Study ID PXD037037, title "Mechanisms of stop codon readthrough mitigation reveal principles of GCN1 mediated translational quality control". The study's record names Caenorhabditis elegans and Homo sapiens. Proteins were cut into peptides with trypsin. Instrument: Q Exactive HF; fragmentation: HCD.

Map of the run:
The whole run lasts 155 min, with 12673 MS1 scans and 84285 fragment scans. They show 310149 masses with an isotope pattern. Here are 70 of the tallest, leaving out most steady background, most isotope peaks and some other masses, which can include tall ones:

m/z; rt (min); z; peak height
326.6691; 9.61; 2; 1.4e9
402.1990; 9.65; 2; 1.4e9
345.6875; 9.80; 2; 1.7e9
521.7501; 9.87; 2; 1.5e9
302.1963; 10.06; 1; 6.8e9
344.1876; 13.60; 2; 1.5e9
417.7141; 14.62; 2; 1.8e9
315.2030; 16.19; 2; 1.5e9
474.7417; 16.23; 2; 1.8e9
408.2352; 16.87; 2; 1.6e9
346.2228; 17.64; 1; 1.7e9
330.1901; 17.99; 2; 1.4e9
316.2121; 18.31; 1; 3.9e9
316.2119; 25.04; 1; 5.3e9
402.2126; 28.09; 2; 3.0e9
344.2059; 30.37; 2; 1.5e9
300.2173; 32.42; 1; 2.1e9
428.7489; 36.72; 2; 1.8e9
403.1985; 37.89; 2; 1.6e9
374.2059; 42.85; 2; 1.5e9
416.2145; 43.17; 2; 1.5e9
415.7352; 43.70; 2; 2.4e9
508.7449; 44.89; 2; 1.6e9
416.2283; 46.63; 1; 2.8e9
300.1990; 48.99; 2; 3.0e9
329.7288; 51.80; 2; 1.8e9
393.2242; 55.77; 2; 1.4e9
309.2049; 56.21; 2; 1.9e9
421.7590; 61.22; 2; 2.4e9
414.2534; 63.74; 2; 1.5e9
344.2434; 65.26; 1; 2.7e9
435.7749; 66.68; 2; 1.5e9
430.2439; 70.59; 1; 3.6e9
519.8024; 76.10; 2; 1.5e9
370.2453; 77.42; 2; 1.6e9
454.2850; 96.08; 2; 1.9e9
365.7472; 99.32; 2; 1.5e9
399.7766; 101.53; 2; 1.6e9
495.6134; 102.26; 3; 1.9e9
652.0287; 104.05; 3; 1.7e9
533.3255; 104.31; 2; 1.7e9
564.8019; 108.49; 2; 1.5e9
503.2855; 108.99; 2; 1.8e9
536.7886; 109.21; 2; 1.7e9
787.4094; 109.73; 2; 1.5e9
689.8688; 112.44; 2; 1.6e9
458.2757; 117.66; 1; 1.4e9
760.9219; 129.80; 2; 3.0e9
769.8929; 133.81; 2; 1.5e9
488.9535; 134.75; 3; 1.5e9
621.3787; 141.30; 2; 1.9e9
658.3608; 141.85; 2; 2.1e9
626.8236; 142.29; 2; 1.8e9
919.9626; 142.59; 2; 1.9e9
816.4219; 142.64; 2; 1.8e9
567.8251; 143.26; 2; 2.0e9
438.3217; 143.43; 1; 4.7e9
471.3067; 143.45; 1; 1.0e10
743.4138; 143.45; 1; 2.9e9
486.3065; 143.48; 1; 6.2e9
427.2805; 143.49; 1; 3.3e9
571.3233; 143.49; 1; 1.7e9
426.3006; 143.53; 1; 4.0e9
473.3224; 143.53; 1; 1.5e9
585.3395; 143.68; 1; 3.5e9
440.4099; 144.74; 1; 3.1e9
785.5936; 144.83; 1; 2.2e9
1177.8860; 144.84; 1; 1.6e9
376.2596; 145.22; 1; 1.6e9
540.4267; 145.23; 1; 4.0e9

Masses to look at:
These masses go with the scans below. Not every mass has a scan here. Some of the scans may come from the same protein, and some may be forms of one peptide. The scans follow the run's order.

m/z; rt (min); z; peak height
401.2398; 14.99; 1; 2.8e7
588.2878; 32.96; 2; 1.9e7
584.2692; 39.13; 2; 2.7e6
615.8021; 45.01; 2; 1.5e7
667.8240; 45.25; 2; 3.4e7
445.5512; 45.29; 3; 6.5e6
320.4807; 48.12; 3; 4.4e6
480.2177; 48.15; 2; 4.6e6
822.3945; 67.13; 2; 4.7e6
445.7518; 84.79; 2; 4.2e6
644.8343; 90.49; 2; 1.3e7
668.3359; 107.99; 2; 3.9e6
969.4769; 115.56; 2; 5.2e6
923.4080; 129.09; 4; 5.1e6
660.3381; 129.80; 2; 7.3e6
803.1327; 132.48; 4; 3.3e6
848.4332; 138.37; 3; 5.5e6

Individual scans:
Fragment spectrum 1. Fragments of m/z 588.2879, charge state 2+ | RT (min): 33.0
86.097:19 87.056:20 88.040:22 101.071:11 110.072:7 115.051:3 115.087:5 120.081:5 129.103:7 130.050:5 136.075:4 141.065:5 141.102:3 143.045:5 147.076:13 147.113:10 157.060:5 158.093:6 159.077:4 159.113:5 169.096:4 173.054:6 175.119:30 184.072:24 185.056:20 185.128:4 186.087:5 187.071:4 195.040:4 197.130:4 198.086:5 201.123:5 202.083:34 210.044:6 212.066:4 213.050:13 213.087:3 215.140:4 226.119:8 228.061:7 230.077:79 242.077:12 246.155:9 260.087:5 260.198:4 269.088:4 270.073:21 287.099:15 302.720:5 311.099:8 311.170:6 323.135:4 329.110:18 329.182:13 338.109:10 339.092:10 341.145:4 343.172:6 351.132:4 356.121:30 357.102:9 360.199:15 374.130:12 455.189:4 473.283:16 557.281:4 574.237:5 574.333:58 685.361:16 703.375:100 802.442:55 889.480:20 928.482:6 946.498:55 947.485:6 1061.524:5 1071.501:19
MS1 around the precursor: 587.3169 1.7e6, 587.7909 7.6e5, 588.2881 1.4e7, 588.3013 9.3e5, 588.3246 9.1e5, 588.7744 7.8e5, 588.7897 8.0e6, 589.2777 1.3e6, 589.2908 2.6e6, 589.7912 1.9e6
What each peak is:
175.119,y1 +R
246.155,y2 +A
360.199,y3 +N
473.283,y4 +I
574.333,y5 +T
703.375,y6 +E
802.442,y7 +V
889.480,y8 +S
946.498,y9 +G
1061.524,y10 +D
230.077,b2 +ND
287.099,b3 +G
374.130,b4 +S
158.093,y1-NH3
343.172,y3-NH3
685.361,y6-H2O
928.482,y9-H2O
212.066,b2-H2O
213.050,b2-NH3
269.088,b3-H2O
270.073,b3-NH3
356.121,b4-H2O
357.102,b4-NH3
455.189,b5-H2O
87.056,a1
202.083,a2
173.054,internal DG
186.087,internal NA
197.130,internal TI-H2O
215.140,internal TI
242.077,internal DGS-H2O
260.087,internal DGS
311.170,internal TIN-H2O
329.182,internal TIN
86.097,immonium L/I
88.040,immonium D
Matches:
#1 NDGSVETINAR (0.99)

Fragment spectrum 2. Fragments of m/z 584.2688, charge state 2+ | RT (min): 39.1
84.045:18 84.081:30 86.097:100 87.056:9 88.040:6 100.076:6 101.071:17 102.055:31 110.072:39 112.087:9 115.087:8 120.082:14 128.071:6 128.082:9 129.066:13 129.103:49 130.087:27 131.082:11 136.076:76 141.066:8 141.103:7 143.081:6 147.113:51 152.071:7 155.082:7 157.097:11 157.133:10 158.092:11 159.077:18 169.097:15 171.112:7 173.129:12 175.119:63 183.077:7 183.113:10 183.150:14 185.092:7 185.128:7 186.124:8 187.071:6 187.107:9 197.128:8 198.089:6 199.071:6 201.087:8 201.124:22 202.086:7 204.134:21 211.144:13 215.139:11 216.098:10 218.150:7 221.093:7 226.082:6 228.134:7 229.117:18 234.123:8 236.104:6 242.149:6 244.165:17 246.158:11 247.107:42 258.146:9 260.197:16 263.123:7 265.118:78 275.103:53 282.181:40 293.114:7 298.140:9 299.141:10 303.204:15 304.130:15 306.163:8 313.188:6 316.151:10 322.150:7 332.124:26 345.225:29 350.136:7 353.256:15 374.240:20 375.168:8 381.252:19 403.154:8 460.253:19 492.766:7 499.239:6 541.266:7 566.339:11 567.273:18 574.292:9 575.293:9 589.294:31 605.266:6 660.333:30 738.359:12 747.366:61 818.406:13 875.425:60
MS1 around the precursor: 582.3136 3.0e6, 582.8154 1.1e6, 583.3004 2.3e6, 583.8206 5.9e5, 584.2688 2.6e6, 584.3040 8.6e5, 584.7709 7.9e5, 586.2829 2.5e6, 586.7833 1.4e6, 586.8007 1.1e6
What each peak is:
175.119,y1 +R
246.158,y2 +A
345.225,y3 +V
460.253,y4 +D
589.294,y5 +E
660.333,y6 +A
747.366,y7 +S
818.406,y8 +A
875.425,y9 +G
293.114,b2 +EY
350.136,b3 +G
158.092,y1-NH3
275.103,b2-H2O
332.124,b3-H2O
102.055,a1
265.118,a2
198.089,internal GAS-H2O
216.098,internal GAS
84.045,immonium E-H2O
88.040,immonium D
112.087,immonium R-NH3
136.076,immonium Y
Matches:
#1 EYGASAEDVAR (0.99)

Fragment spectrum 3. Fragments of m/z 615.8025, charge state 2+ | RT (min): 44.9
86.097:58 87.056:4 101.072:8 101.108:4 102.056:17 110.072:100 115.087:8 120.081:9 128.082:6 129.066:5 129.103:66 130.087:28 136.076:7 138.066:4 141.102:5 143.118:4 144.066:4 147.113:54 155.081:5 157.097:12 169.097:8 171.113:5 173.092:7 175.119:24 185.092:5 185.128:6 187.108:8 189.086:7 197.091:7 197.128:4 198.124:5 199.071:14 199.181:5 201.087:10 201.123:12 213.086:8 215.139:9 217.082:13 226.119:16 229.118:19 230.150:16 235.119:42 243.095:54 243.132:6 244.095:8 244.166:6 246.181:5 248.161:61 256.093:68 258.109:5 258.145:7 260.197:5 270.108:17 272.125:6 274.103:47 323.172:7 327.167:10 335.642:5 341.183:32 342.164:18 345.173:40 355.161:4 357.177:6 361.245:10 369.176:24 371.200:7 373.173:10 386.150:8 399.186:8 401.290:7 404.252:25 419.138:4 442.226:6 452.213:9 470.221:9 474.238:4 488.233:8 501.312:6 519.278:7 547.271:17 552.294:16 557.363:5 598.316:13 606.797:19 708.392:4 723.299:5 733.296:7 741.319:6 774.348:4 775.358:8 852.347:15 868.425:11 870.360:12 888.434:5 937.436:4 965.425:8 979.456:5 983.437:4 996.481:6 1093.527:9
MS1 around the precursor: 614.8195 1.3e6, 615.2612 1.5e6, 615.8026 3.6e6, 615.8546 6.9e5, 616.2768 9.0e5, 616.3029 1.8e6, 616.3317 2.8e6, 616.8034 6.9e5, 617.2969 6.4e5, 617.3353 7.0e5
What each peak is:
147.113,y1 +K
248.161,y2 +T
361.245,y3 +L
708.392,y6 +FAE
868.425,y7 +C(cam)
996.481,y8 +Q
1093.527,y9 +P
547.271,y9++
235.119,b2 +HP
335.642,b5++ +QC(cam)F
741.319,b6 +A
870.360,b7 +E
983.437,b8 +L
129.103,y1-H2O
130.087,y1-NH3
230.150,y2-H2O
979.456,y8-NH3
723.299,b6-H2O
852.347,b7-H2O
965.425,b8-H2O
606.797,precursor-H2O++
386.150,internal PQC(cam)
733.296,internal PQC(cam)FAE
86.097,immonium L/I
101.072,immonium Q
101.108,immonium K
102.056,immonium E
110.072,immonium H
120.081,immonium F
Matches:
#1 HPQC(cam)FAELTK (0.99)

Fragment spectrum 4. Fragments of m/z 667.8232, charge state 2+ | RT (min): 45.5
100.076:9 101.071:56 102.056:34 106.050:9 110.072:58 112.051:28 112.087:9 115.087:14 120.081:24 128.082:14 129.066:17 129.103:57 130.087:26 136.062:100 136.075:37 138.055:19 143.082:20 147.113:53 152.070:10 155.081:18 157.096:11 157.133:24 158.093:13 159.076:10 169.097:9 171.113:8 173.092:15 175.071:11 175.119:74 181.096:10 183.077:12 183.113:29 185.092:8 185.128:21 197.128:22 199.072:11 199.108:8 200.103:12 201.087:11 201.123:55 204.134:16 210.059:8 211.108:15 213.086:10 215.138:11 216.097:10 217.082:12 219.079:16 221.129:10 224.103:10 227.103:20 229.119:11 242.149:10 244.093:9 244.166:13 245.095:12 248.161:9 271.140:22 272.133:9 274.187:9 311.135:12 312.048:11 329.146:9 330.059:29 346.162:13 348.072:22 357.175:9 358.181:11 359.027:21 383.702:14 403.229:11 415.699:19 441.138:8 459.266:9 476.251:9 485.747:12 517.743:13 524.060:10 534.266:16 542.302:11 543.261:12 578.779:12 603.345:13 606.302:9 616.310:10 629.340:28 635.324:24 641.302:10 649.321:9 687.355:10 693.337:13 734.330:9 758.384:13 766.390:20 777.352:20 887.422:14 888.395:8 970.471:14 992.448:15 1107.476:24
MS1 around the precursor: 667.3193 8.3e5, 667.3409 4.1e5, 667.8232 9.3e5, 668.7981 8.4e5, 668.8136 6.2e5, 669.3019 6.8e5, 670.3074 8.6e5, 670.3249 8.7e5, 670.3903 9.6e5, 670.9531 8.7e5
What each peak is:
175.119,y1 +R
459.266,y4 +GIN
606.302,y5 +M(ox)
693.337,y6 +S
415.699,y7++ +H
517.743,y9++ +GF
185.128,b2 +LA
357.175,b4 +DG
641.302,b6 +FH
158.093,y1-NH3
272.133,y2-NH3
542.302,y5-CH4SO
766.390,y7-CH4SO
383.702,y7-CH4SO++
485.747,y9-CH4SO++
157.133,a2
110.072,immonium H
112.087,immonium R-NH3
120.081,immonium F
Matches:
#1 LADGFHSM(ox)GINR via the M+1 peak (0.95)

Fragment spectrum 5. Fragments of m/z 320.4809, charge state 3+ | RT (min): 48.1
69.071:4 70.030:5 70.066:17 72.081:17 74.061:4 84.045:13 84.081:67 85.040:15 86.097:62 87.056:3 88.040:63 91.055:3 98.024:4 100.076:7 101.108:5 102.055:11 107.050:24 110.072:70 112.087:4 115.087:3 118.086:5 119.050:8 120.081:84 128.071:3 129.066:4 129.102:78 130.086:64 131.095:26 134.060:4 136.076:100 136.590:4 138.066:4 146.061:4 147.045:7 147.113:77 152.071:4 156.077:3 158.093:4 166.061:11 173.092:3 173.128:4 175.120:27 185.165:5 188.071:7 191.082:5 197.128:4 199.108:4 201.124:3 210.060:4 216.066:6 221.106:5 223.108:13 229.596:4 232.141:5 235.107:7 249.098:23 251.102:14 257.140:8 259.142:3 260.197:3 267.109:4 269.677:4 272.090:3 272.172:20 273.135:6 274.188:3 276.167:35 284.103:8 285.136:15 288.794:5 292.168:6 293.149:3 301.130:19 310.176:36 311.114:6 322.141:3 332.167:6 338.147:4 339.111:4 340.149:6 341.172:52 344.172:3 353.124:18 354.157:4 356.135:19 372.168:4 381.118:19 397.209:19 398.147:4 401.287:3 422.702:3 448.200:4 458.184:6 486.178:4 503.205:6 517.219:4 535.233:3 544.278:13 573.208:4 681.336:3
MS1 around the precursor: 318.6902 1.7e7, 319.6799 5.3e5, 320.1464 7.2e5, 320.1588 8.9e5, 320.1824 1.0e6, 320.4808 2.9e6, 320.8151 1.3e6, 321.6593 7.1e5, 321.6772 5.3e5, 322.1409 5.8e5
What each peak is:
147.113,y1 +K
74.061,y1++
310.176,y2 +Y
397.209,y3 +S
199.108,y3++
544.278,y4 +F
681.336,y5 +H
341.172,y5++
422.702,y6++ +Y
129.102,y1-H2O
130.086,y1-NH3
292.168,y2-H2O
293.149,y2-NH3
332.167,y5-H2O++
398.147,b3-H2O
88.040,a1
251.102,a2
235.107,internal FS
257.140,internal HF-CO
273.135,internal YH-CO
285.136,internal HF
301.130,internal YH
354.157,internal HFS-H2O
372.168,internal HFS
448.200,internal YHF
535.233,internal YHFS
84.081,immonium K-NH3
101.108,immonium K
110.072,immonium H
120.081,immonium F
136.076,immonium Y
Matches:
#1 DYHFSYK (0.99)

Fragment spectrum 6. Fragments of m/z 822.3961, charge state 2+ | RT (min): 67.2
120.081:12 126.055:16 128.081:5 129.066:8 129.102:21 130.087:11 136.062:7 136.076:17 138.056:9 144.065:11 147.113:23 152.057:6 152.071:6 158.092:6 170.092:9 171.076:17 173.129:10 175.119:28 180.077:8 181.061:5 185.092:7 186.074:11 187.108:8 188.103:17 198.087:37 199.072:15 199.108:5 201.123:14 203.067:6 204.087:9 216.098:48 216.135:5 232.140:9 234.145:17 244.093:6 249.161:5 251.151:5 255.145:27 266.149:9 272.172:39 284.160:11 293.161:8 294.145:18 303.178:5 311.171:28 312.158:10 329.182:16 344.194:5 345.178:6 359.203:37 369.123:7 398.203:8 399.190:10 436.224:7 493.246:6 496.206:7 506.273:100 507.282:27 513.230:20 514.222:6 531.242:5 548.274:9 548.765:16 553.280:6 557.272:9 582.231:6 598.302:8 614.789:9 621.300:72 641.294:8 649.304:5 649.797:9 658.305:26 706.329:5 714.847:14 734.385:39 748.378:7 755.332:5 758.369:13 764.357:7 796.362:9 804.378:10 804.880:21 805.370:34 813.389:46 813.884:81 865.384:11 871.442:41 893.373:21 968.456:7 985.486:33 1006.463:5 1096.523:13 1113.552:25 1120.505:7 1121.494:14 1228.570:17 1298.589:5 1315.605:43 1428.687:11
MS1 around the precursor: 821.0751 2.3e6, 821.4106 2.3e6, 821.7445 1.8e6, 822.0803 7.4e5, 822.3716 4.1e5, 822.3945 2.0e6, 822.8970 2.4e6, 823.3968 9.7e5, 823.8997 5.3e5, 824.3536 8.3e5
What each peak is:
175.119,y1 +R
272.172,y2 +P
359.203,y3 +S
506.273,y4 +F
621.300,y5 +D
734.385,y6 +I
871.442,y7 +H
436.224,y7++
985.486,y8 +N
493.246,y8++
1113.552,y9 +Q
557.272,y9++
1228.570,y10 +D
614.789,y10++
1315.605,y11 +S
658.305,y11++
1428.687,y12 +I
714.847,y12++
758.369,y13++ +S
216.098,b2 +QS
329.182,b3 +I
531.242,b5 +SD
158.092,y1-NH3
255.145,y2-NH3
968.456,y8-NH3
1096.523,y9-NH3
548.274,y9-H2O++
548.765,y9-NH3++
649.304,y11-H2O++
649.797,y11-NH3++
706.329,y12-NH3++
198.087,b2-H2O
199.072,b2-NH3
311.171,b3-H2O
312.158,b3-NH3
398.203,b4-H2O
399.190,b4-NH3
513.230,b5-H2O
641.294,b6-H2O
755.332,b7-H2O
893.373,b8-NH3
1006.463,b9-NH3
1120.505,b10-H2O
1121.494,b10-NH3
188.103,a2
813.389,precursor-H2O++
813.884,precursor-NH3++
173.129,internal SI-CO
185.092,internal SP
201.123,internal SI
203.067,internal SD
244.093,internal DQ
251.151,internal HI
120.081,immonium F
Matches:
#1 QSISDQNHIDFSPR (0.99)

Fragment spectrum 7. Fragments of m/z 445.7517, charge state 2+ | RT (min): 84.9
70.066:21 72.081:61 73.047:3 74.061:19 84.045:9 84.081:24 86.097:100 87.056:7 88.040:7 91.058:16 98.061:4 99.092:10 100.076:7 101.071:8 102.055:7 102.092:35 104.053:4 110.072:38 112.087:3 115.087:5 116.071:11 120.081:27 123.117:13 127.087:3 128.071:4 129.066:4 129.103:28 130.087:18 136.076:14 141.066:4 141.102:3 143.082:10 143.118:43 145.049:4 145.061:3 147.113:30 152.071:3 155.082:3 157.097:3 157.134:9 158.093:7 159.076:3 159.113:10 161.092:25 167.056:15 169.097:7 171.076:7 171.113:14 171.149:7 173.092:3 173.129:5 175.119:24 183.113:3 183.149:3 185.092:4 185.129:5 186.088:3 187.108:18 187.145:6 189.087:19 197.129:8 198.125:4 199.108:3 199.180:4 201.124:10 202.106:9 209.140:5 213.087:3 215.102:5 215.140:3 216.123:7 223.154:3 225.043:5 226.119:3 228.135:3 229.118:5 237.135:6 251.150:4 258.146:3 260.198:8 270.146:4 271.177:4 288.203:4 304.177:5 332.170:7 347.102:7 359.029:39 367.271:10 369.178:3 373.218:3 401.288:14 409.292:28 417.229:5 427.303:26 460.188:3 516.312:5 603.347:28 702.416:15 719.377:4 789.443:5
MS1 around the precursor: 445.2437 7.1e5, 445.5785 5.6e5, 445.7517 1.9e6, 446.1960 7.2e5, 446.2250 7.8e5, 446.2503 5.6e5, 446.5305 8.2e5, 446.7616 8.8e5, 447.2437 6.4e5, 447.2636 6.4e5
What each peak is:
175.119,y1 +R
288.203,y2 +L
401.288,y3 +L
516.312,y4 +D
603.347,y5 +S
702.416,y6 +V
789.443,y7 +S
189.087,b2 +TS
158.093,y1-NH3
271.177,y2-NH3
171.076,b2-H2O
270.146,b3-H2O
74.061,a1
161.092,a2
72.081,immonium V
86.097,immonium L/I
88.040,immonium D
112.087,immonium R-NH3
Matches:
#1 TSVSDLLR (0.99)

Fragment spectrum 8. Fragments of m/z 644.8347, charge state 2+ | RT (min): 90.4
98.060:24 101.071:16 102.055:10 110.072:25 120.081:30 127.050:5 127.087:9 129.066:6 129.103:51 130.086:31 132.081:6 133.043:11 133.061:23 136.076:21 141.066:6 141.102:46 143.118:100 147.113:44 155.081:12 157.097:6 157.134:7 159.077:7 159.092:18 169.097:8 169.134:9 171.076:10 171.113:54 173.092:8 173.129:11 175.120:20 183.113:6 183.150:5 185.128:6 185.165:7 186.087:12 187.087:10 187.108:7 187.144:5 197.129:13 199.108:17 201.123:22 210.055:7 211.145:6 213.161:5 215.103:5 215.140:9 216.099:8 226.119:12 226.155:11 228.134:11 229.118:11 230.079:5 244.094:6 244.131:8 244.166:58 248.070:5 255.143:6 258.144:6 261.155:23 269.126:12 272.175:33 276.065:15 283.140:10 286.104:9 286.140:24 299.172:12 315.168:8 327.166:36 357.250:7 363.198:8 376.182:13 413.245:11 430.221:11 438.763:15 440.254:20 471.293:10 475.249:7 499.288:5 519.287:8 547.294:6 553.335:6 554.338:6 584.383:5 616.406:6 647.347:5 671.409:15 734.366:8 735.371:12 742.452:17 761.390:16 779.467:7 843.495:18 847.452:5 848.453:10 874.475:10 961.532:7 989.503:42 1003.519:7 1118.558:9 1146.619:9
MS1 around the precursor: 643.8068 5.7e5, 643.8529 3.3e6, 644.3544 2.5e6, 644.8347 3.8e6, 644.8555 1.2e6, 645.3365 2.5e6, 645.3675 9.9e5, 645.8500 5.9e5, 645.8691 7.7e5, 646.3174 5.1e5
What each peak is:
147.113,y1 +K
244.166,y2 +P
357.250,y3 +L
471.293,y4 +N
584.383,y5 +L
671.409,y6 +S
742.452,y7 +A
843.495,y8 +T
1003.519,y9 +C(cam)
1118.558,y10 +D
171.113,b2 +GI
286.140,b3 +D
129.103,y1-H2O
130.086,y1-NH3
226.155,y2-H2O
413.245,y8-H2O++
143.118,a2
258.144,a3
315.168,internal SLN
133.043,immonium C(cam)
Matches:
#1 GIDC(cam)TASLNLPK (0.99)

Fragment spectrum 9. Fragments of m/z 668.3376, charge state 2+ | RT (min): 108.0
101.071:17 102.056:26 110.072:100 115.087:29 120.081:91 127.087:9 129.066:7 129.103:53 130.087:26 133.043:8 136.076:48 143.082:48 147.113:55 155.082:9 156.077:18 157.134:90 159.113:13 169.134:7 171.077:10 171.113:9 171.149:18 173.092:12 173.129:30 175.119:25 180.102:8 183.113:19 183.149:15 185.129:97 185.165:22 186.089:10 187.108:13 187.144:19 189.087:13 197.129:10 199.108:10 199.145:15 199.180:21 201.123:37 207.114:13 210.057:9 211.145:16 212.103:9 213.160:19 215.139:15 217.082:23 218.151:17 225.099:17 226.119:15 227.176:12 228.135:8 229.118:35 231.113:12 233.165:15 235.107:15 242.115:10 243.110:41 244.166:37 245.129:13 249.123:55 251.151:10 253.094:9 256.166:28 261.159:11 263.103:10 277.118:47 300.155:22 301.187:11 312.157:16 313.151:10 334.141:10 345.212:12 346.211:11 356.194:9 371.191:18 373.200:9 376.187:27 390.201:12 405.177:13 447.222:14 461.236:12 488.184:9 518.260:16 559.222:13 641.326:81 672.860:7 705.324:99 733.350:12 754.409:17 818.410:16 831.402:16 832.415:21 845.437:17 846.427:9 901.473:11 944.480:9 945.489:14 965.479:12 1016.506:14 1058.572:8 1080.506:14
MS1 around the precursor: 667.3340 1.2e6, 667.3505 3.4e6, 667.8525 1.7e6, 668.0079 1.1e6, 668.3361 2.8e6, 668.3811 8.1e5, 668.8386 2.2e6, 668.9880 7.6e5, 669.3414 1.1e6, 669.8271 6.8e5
What each peak is:
147.113,y1 +K
218.151,y2 +A
346.211,y3 +Q
461.236,y4 +D
705.324,y6 +PM(ox)
818.410,y7 +L
965.479,y8 +F
1080.506,y9 +D
143.082,b2 +AA
256.166,b3 +L
371.191,b4 +D
518.260,b5 +F
129.103,y1-H2O
130.087,y1-NH3
201.123,y2-NH3
641.326,y6-CH4SO
754.409,y7-CH4SO
1016.506,y9-CH4SO
115.087,a2
300.155,internal ALD
376.187,internal LDF
447.222,internal ALDF
488.184,internal PM(ox)DQ
559.222,internal PM(ox)DQA
101.071,immonium Q
120.081,immonium F
Matches:
#1 AALDFLPM(ox)DQAK (0.99)

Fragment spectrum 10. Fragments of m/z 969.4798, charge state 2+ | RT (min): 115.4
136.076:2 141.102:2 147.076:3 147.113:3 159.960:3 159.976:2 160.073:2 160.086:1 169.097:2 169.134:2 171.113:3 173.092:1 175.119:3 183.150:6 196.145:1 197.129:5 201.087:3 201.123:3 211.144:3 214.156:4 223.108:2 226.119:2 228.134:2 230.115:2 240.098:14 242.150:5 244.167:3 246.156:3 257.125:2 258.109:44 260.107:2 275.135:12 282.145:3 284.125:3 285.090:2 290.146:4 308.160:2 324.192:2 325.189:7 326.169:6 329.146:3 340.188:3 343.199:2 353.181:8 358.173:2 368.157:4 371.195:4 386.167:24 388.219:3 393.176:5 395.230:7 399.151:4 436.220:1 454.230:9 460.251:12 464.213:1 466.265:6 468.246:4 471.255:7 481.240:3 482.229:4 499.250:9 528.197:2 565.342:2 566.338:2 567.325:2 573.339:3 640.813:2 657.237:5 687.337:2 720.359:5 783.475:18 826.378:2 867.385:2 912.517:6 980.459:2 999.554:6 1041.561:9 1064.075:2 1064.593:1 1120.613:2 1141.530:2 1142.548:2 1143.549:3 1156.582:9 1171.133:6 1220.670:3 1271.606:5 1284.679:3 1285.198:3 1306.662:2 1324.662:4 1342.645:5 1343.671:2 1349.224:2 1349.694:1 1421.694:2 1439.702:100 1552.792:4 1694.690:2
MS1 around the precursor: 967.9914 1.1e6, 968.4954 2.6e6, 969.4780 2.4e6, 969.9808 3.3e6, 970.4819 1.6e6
What each peak is:
290.146,y2 +RD
460.251,y4 +GI
573.339,y5 +I
783.475,y7 +PI
912.517,y8 +E
1041.561,y9 +E
1156.582,y10 +D
1271.606,y11 +D
1342.645,y12 +A
1439.702,y13 +P
720.359,y13++
1552.792,y14 +I
258.109,b3 +GAE
386.167,b4 +Q
499.250,b5 +I
1324.662,y12-H2O
1421.694,y13-H2O
240.098,b3-H2O
368.157,b4-H2O
481.240,b5-H2O
482.229,b5-NH3
230.115,a3
358.173,a4
471.255,a5
141.102,internal PA-CO
169.097,internal PA
171.113,internal IG
173.092,internal AE-CO
183.150,internal IP-CO
201.087,internal AE
211.144,internal IP
214.156,internal QI-CO
242.150,internal QI
284.125,internal PAD
329.146,internal AEQ
340.188,internal EPI
353.181,internal EQI-H2O
371.195,internal EQI
399.151,internal PADD
468.246,internal EQIP
528.197,internal PADDE
657.237,internal PADDEE
Matches:
#1 GAEQIPADDEEPIIGIRD (0.99)

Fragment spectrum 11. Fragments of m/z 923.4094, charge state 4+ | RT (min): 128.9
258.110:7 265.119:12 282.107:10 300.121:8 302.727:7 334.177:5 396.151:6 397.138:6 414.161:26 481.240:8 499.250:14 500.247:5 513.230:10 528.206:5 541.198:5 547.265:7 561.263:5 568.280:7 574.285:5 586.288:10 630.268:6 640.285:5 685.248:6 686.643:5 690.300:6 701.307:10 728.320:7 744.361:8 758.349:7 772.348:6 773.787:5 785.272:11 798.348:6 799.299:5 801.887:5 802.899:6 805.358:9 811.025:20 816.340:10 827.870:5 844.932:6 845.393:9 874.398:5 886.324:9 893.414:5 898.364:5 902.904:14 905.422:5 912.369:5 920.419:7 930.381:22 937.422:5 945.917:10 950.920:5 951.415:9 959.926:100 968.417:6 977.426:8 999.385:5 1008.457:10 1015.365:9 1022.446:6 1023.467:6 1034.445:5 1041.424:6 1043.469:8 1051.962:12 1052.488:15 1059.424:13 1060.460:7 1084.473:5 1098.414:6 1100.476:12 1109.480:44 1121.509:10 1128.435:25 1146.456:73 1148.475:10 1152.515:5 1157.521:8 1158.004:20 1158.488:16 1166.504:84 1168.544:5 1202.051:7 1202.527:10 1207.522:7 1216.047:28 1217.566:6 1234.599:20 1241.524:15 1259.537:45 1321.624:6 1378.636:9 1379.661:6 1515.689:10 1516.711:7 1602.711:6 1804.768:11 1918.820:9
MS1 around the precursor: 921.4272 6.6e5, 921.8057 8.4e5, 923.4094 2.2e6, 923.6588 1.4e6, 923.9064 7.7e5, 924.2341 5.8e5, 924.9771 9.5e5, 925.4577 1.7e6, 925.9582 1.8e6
What each peak is:
499.250,y4
586.288,y5 +S
701.307,y6 +D
816.340,y7 +D
930.381,y8 +N
1059.424,y9 +E
1146.456,y10 +S
1259.537,y11 +I
630.268,y11++
265.119,b2 +TY
893.414,b7
1022.446,b8 +E
1121.509,b9 +V
561.263,b9++
1234.599,b10 +I
1321.624,b11 +S
1378.636,b12 +G
1515.689,b13 +H
758.349,b13++
1602.711,b14 +S
801.887,b14++
845.393,b15++ +S
1804.768,b16 +D
902.904,b16++
1918.820,b17 +N
959.926,b17++
640.285,b17+++
1008.457,b18++ +P
1051.962,b19++ +S
1109.480,b20++ +D
1166.504,b21++ +N
1216.047,b22++ +V
811.025,b22+++
481.240,y4-H2O
568.280,y5-H2O
912.369,y8-H2O
1041.424,y9-H2O
1128.435,y10-H2O
1241.524,y11-H2O
728.320,y13-NH3++
1217.566,b10-NH3
950.920,b17-H2O++
951.415,b17-NH3++
1043.469,b19-NH3++
1100.476,b20-H2O++
1158.004,b21-NH3++
1207.522,b22-NH3++
282.107,internal PSD-H2O
300.121,internal PSD
414.161,internal SDNP
513.230,internal PSDNV
Matches:
#1 TYDDEIREVISGHSSDNPSDNVISENDDSHTEL via the M+1 peak (0.99)

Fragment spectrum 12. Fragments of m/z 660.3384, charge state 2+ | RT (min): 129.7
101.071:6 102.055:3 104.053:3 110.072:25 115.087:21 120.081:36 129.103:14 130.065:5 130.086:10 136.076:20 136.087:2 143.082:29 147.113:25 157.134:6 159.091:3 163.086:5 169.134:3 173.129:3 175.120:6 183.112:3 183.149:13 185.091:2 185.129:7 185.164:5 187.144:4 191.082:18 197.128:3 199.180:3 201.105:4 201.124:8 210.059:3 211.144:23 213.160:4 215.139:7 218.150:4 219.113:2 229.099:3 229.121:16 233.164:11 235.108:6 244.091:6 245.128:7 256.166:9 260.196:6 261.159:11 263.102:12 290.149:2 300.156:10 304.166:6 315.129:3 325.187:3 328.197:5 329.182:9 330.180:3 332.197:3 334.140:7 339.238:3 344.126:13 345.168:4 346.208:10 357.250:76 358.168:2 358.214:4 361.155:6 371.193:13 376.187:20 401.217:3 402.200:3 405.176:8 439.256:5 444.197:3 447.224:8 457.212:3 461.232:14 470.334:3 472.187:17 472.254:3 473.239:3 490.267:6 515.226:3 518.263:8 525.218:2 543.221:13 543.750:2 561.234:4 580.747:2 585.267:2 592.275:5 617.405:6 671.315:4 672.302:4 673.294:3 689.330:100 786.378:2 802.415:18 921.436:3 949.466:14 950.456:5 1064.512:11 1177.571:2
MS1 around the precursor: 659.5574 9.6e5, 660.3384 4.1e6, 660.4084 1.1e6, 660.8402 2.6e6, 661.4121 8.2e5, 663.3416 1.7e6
Compared with scan 9, this peptide measures about 16.00 Da lighter. Recurring here: scan 9's b2, b3, b4, b5, y1, y2, y3 and y4. Shifted by that mass: scan 9's y6 to 689.330, y7 to 802.415, y9 to 1064.512.
What each peak is:
147.113,y1 +K
218.150,y2 +A
346.208,y3 +Q
461.232,y4 +D
592.275,y5 +M
689.330,y6 +P
345.168,y6++
802.415,y7 +L
1064.512,y9 +DF
143.082,b2 +AA
256.166,b3 +L
371.193,b4 +D
518.263,b5 +F
129.103,y1-H2O
130.086,y1-NH3
201.124,y2-NH3
328.197,y3-H2O
329.182,y3-NH3
671.315,y6-H2O
672.302,y6-NH3
115.087,a2
490.267,a5
300.156,internal ALD
315.129,internal DQA
344.126,internal PMD
358.214,internal FLP
376.187,internal LDF
447.224,internal ALDF
457.212,internal LPMD
472.187,internal PMDQ
473.239,internal DFLP
543.221,internal PMDQA
101.071,immonium Q
104.053,immonium M
120.081,immonium F
Matches:
#1 AALDFLPMDQAK (0.99)

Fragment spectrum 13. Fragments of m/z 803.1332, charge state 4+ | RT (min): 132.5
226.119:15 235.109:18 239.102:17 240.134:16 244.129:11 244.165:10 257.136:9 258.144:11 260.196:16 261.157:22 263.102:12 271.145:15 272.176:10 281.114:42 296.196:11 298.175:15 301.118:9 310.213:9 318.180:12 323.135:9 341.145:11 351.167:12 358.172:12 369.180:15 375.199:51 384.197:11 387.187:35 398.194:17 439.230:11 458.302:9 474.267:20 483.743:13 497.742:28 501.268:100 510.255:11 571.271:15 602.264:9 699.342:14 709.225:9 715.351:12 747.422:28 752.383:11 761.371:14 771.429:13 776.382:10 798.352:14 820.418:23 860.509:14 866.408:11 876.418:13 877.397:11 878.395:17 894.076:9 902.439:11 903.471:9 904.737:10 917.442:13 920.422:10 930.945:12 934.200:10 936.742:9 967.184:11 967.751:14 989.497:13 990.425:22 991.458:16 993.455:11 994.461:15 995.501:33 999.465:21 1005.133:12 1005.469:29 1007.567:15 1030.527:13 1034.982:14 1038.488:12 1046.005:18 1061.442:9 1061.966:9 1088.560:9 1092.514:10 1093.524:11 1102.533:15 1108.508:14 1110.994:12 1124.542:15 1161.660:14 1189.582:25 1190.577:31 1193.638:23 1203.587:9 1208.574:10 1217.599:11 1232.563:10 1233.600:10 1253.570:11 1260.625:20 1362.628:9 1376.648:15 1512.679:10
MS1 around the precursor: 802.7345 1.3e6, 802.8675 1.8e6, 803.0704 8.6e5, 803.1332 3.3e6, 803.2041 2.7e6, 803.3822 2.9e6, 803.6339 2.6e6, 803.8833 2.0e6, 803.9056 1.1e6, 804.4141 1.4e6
What each peak is:
261.157,y2 +NK
375.199,y3 +N
474.267,y4 +V
876.418,y7 +EC(cam)L
989.497,y8 +L
1088.560,y9 +V
1203.587,y10 +D
1260.625,y11 +G
699.342,y12++ +H
999.465,y17++
1034.982,y18++ +A
1108.508,y19++ +F
904.737,y23+++
1005.133,y26+++ +IST
310.213,b3 +PVI
318.180,b6++ +STH
398.194,b7++ +C(cam)
866.408,b8 +A
994.461,b9 +Q
497.742,b9++
571.271,b10++ +F
1110.994,b20++
244.129,y2-NH3
358.172,y3-NH3
1124.542,b10-NH3
439.230,internal ISTH
1005.469,y26+++ isotope
Matches:
#1 PVISTHC(cam)AQFANEEIDHGDVLEC(cam)LVNNK (0.99)

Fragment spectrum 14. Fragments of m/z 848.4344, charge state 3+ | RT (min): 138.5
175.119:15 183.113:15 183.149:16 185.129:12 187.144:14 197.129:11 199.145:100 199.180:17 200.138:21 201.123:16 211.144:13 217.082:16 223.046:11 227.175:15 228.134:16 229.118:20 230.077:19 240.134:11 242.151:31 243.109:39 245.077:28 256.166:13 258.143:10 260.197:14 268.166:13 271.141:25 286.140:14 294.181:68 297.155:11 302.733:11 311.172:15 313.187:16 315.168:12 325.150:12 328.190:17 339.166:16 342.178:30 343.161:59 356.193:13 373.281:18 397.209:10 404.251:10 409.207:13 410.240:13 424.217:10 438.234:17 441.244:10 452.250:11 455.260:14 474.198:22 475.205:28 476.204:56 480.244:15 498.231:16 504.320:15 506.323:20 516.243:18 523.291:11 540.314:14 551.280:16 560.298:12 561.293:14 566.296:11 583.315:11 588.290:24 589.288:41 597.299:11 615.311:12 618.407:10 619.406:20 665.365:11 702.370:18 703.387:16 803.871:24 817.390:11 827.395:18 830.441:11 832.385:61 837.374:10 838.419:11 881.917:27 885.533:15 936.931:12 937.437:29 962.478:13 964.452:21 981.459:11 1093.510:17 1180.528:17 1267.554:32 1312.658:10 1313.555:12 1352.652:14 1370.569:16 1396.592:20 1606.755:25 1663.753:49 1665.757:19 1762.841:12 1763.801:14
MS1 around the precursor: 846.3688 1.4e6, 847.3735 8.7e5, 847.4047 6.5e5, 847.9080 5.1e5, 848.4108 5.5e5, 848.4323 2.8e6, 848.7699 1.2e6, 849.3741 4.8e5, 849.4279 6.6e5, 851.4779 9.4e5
What each peak is:
294.181,y2 +FK
409.207,y3 +D
480.244,y4 +A
551.280,y5 +A
827.395,y7 +FE
964.452,y8 +H
1093.510,y9 +E
1180.528,y10 +S
1267.554,y11 +S
1396.592,y12 +E
1606.755,y14 +PL
803.871,y14++
1663.753,y15 +G
832.385,y15++
1762.841,y16 +V
881.917,y16++
199.145,b2 +VV
540.314,b6
936.931,y17-H2O++
937.437,y17-NH3++
452.250,b5-NH3
523.291,b6-NH3
243.109,internal GNA
256.166,internal VVG
268.166,internal GPL
271.141,internal VGN
313.187,internal ALQ
342.178,internal VGNA
356.193,internal GNAL
397.209,internal GPLE
Matches:
#1 VVVGNALQVGPLESSEHFEAADFK (0.99)

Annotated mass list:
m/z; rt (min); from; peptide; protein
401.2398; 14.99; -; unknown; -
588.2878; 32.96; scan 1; NDGSVETINAR; dld-1
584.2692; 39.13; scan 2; EYGASAEDVAR; dld-1
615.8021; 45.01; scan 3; HPQC(cam)FAELTK; F14E5.2
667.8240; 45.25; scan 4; LADGFHSM(ox)GINR via the M+1 peak; uggt-1
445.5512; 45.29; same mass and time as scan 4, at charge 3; LADGFHSM(ox)GINR via the M+1 peak; uggt-1
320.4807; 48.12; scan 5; DYHFSYK; F14E5.2
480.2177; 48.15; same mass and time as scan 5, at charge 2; DYHFSYK; F14E5.2
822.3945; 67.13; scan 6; QSISDQNHIDFSPR; F14E5.2
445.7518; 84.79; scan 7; TSVSDLLR; uggt-1
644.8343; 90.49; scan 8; GIDC(cam)TASLNLPK; dld-1
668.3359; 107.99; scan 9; AALDFLPM(ox)DQAK; uggt-1
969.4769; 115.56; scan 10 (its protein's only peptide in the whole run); GAEQIPADDEEPIIGIRD; sid-5 (rests on one peptide)
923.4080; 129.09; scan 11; TYDDEIREVISGHSSDNPSDNVISENDDSHTEL via the M+1 peak; uggt-1
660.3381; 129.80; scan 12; AALDFLPMDQAK; uggt-1
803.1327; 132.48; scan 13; PVISTHC(cam)AQFANEEIDHGDVLEC(cam)LVNNK; F14E5.2
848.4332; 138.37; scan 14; VVVGNALQVGPLESSEHFEAADFK; uggt-1

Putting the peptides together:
- Scans 1, 2 and 8: 3 peptides of Dihydrolipoyl dehydrogenase, mitochondrial (dld-1, O17953). These scans cover residues 97-108, 153-163 and 457-467 of its 495 residues.
- Scans 3, 5, 6 and 13: 4 peptides of Golgi apparatus protein 1 homolog (F14E5.2, Q19459). These scans cover residues 615-624, 645-672, 695-701 and 936-949 of its 1149 residues.
- Scans 4, 7, 9, 11, 12 and 14: 5 peptides of UDP-Glucose Glycoprotein glucosylTransferase (uggt-1, Q9GPA0). These scans cover residues 325-332, 381-392, 770-781, 847-870 and 1461-1493 of its 1493 residues.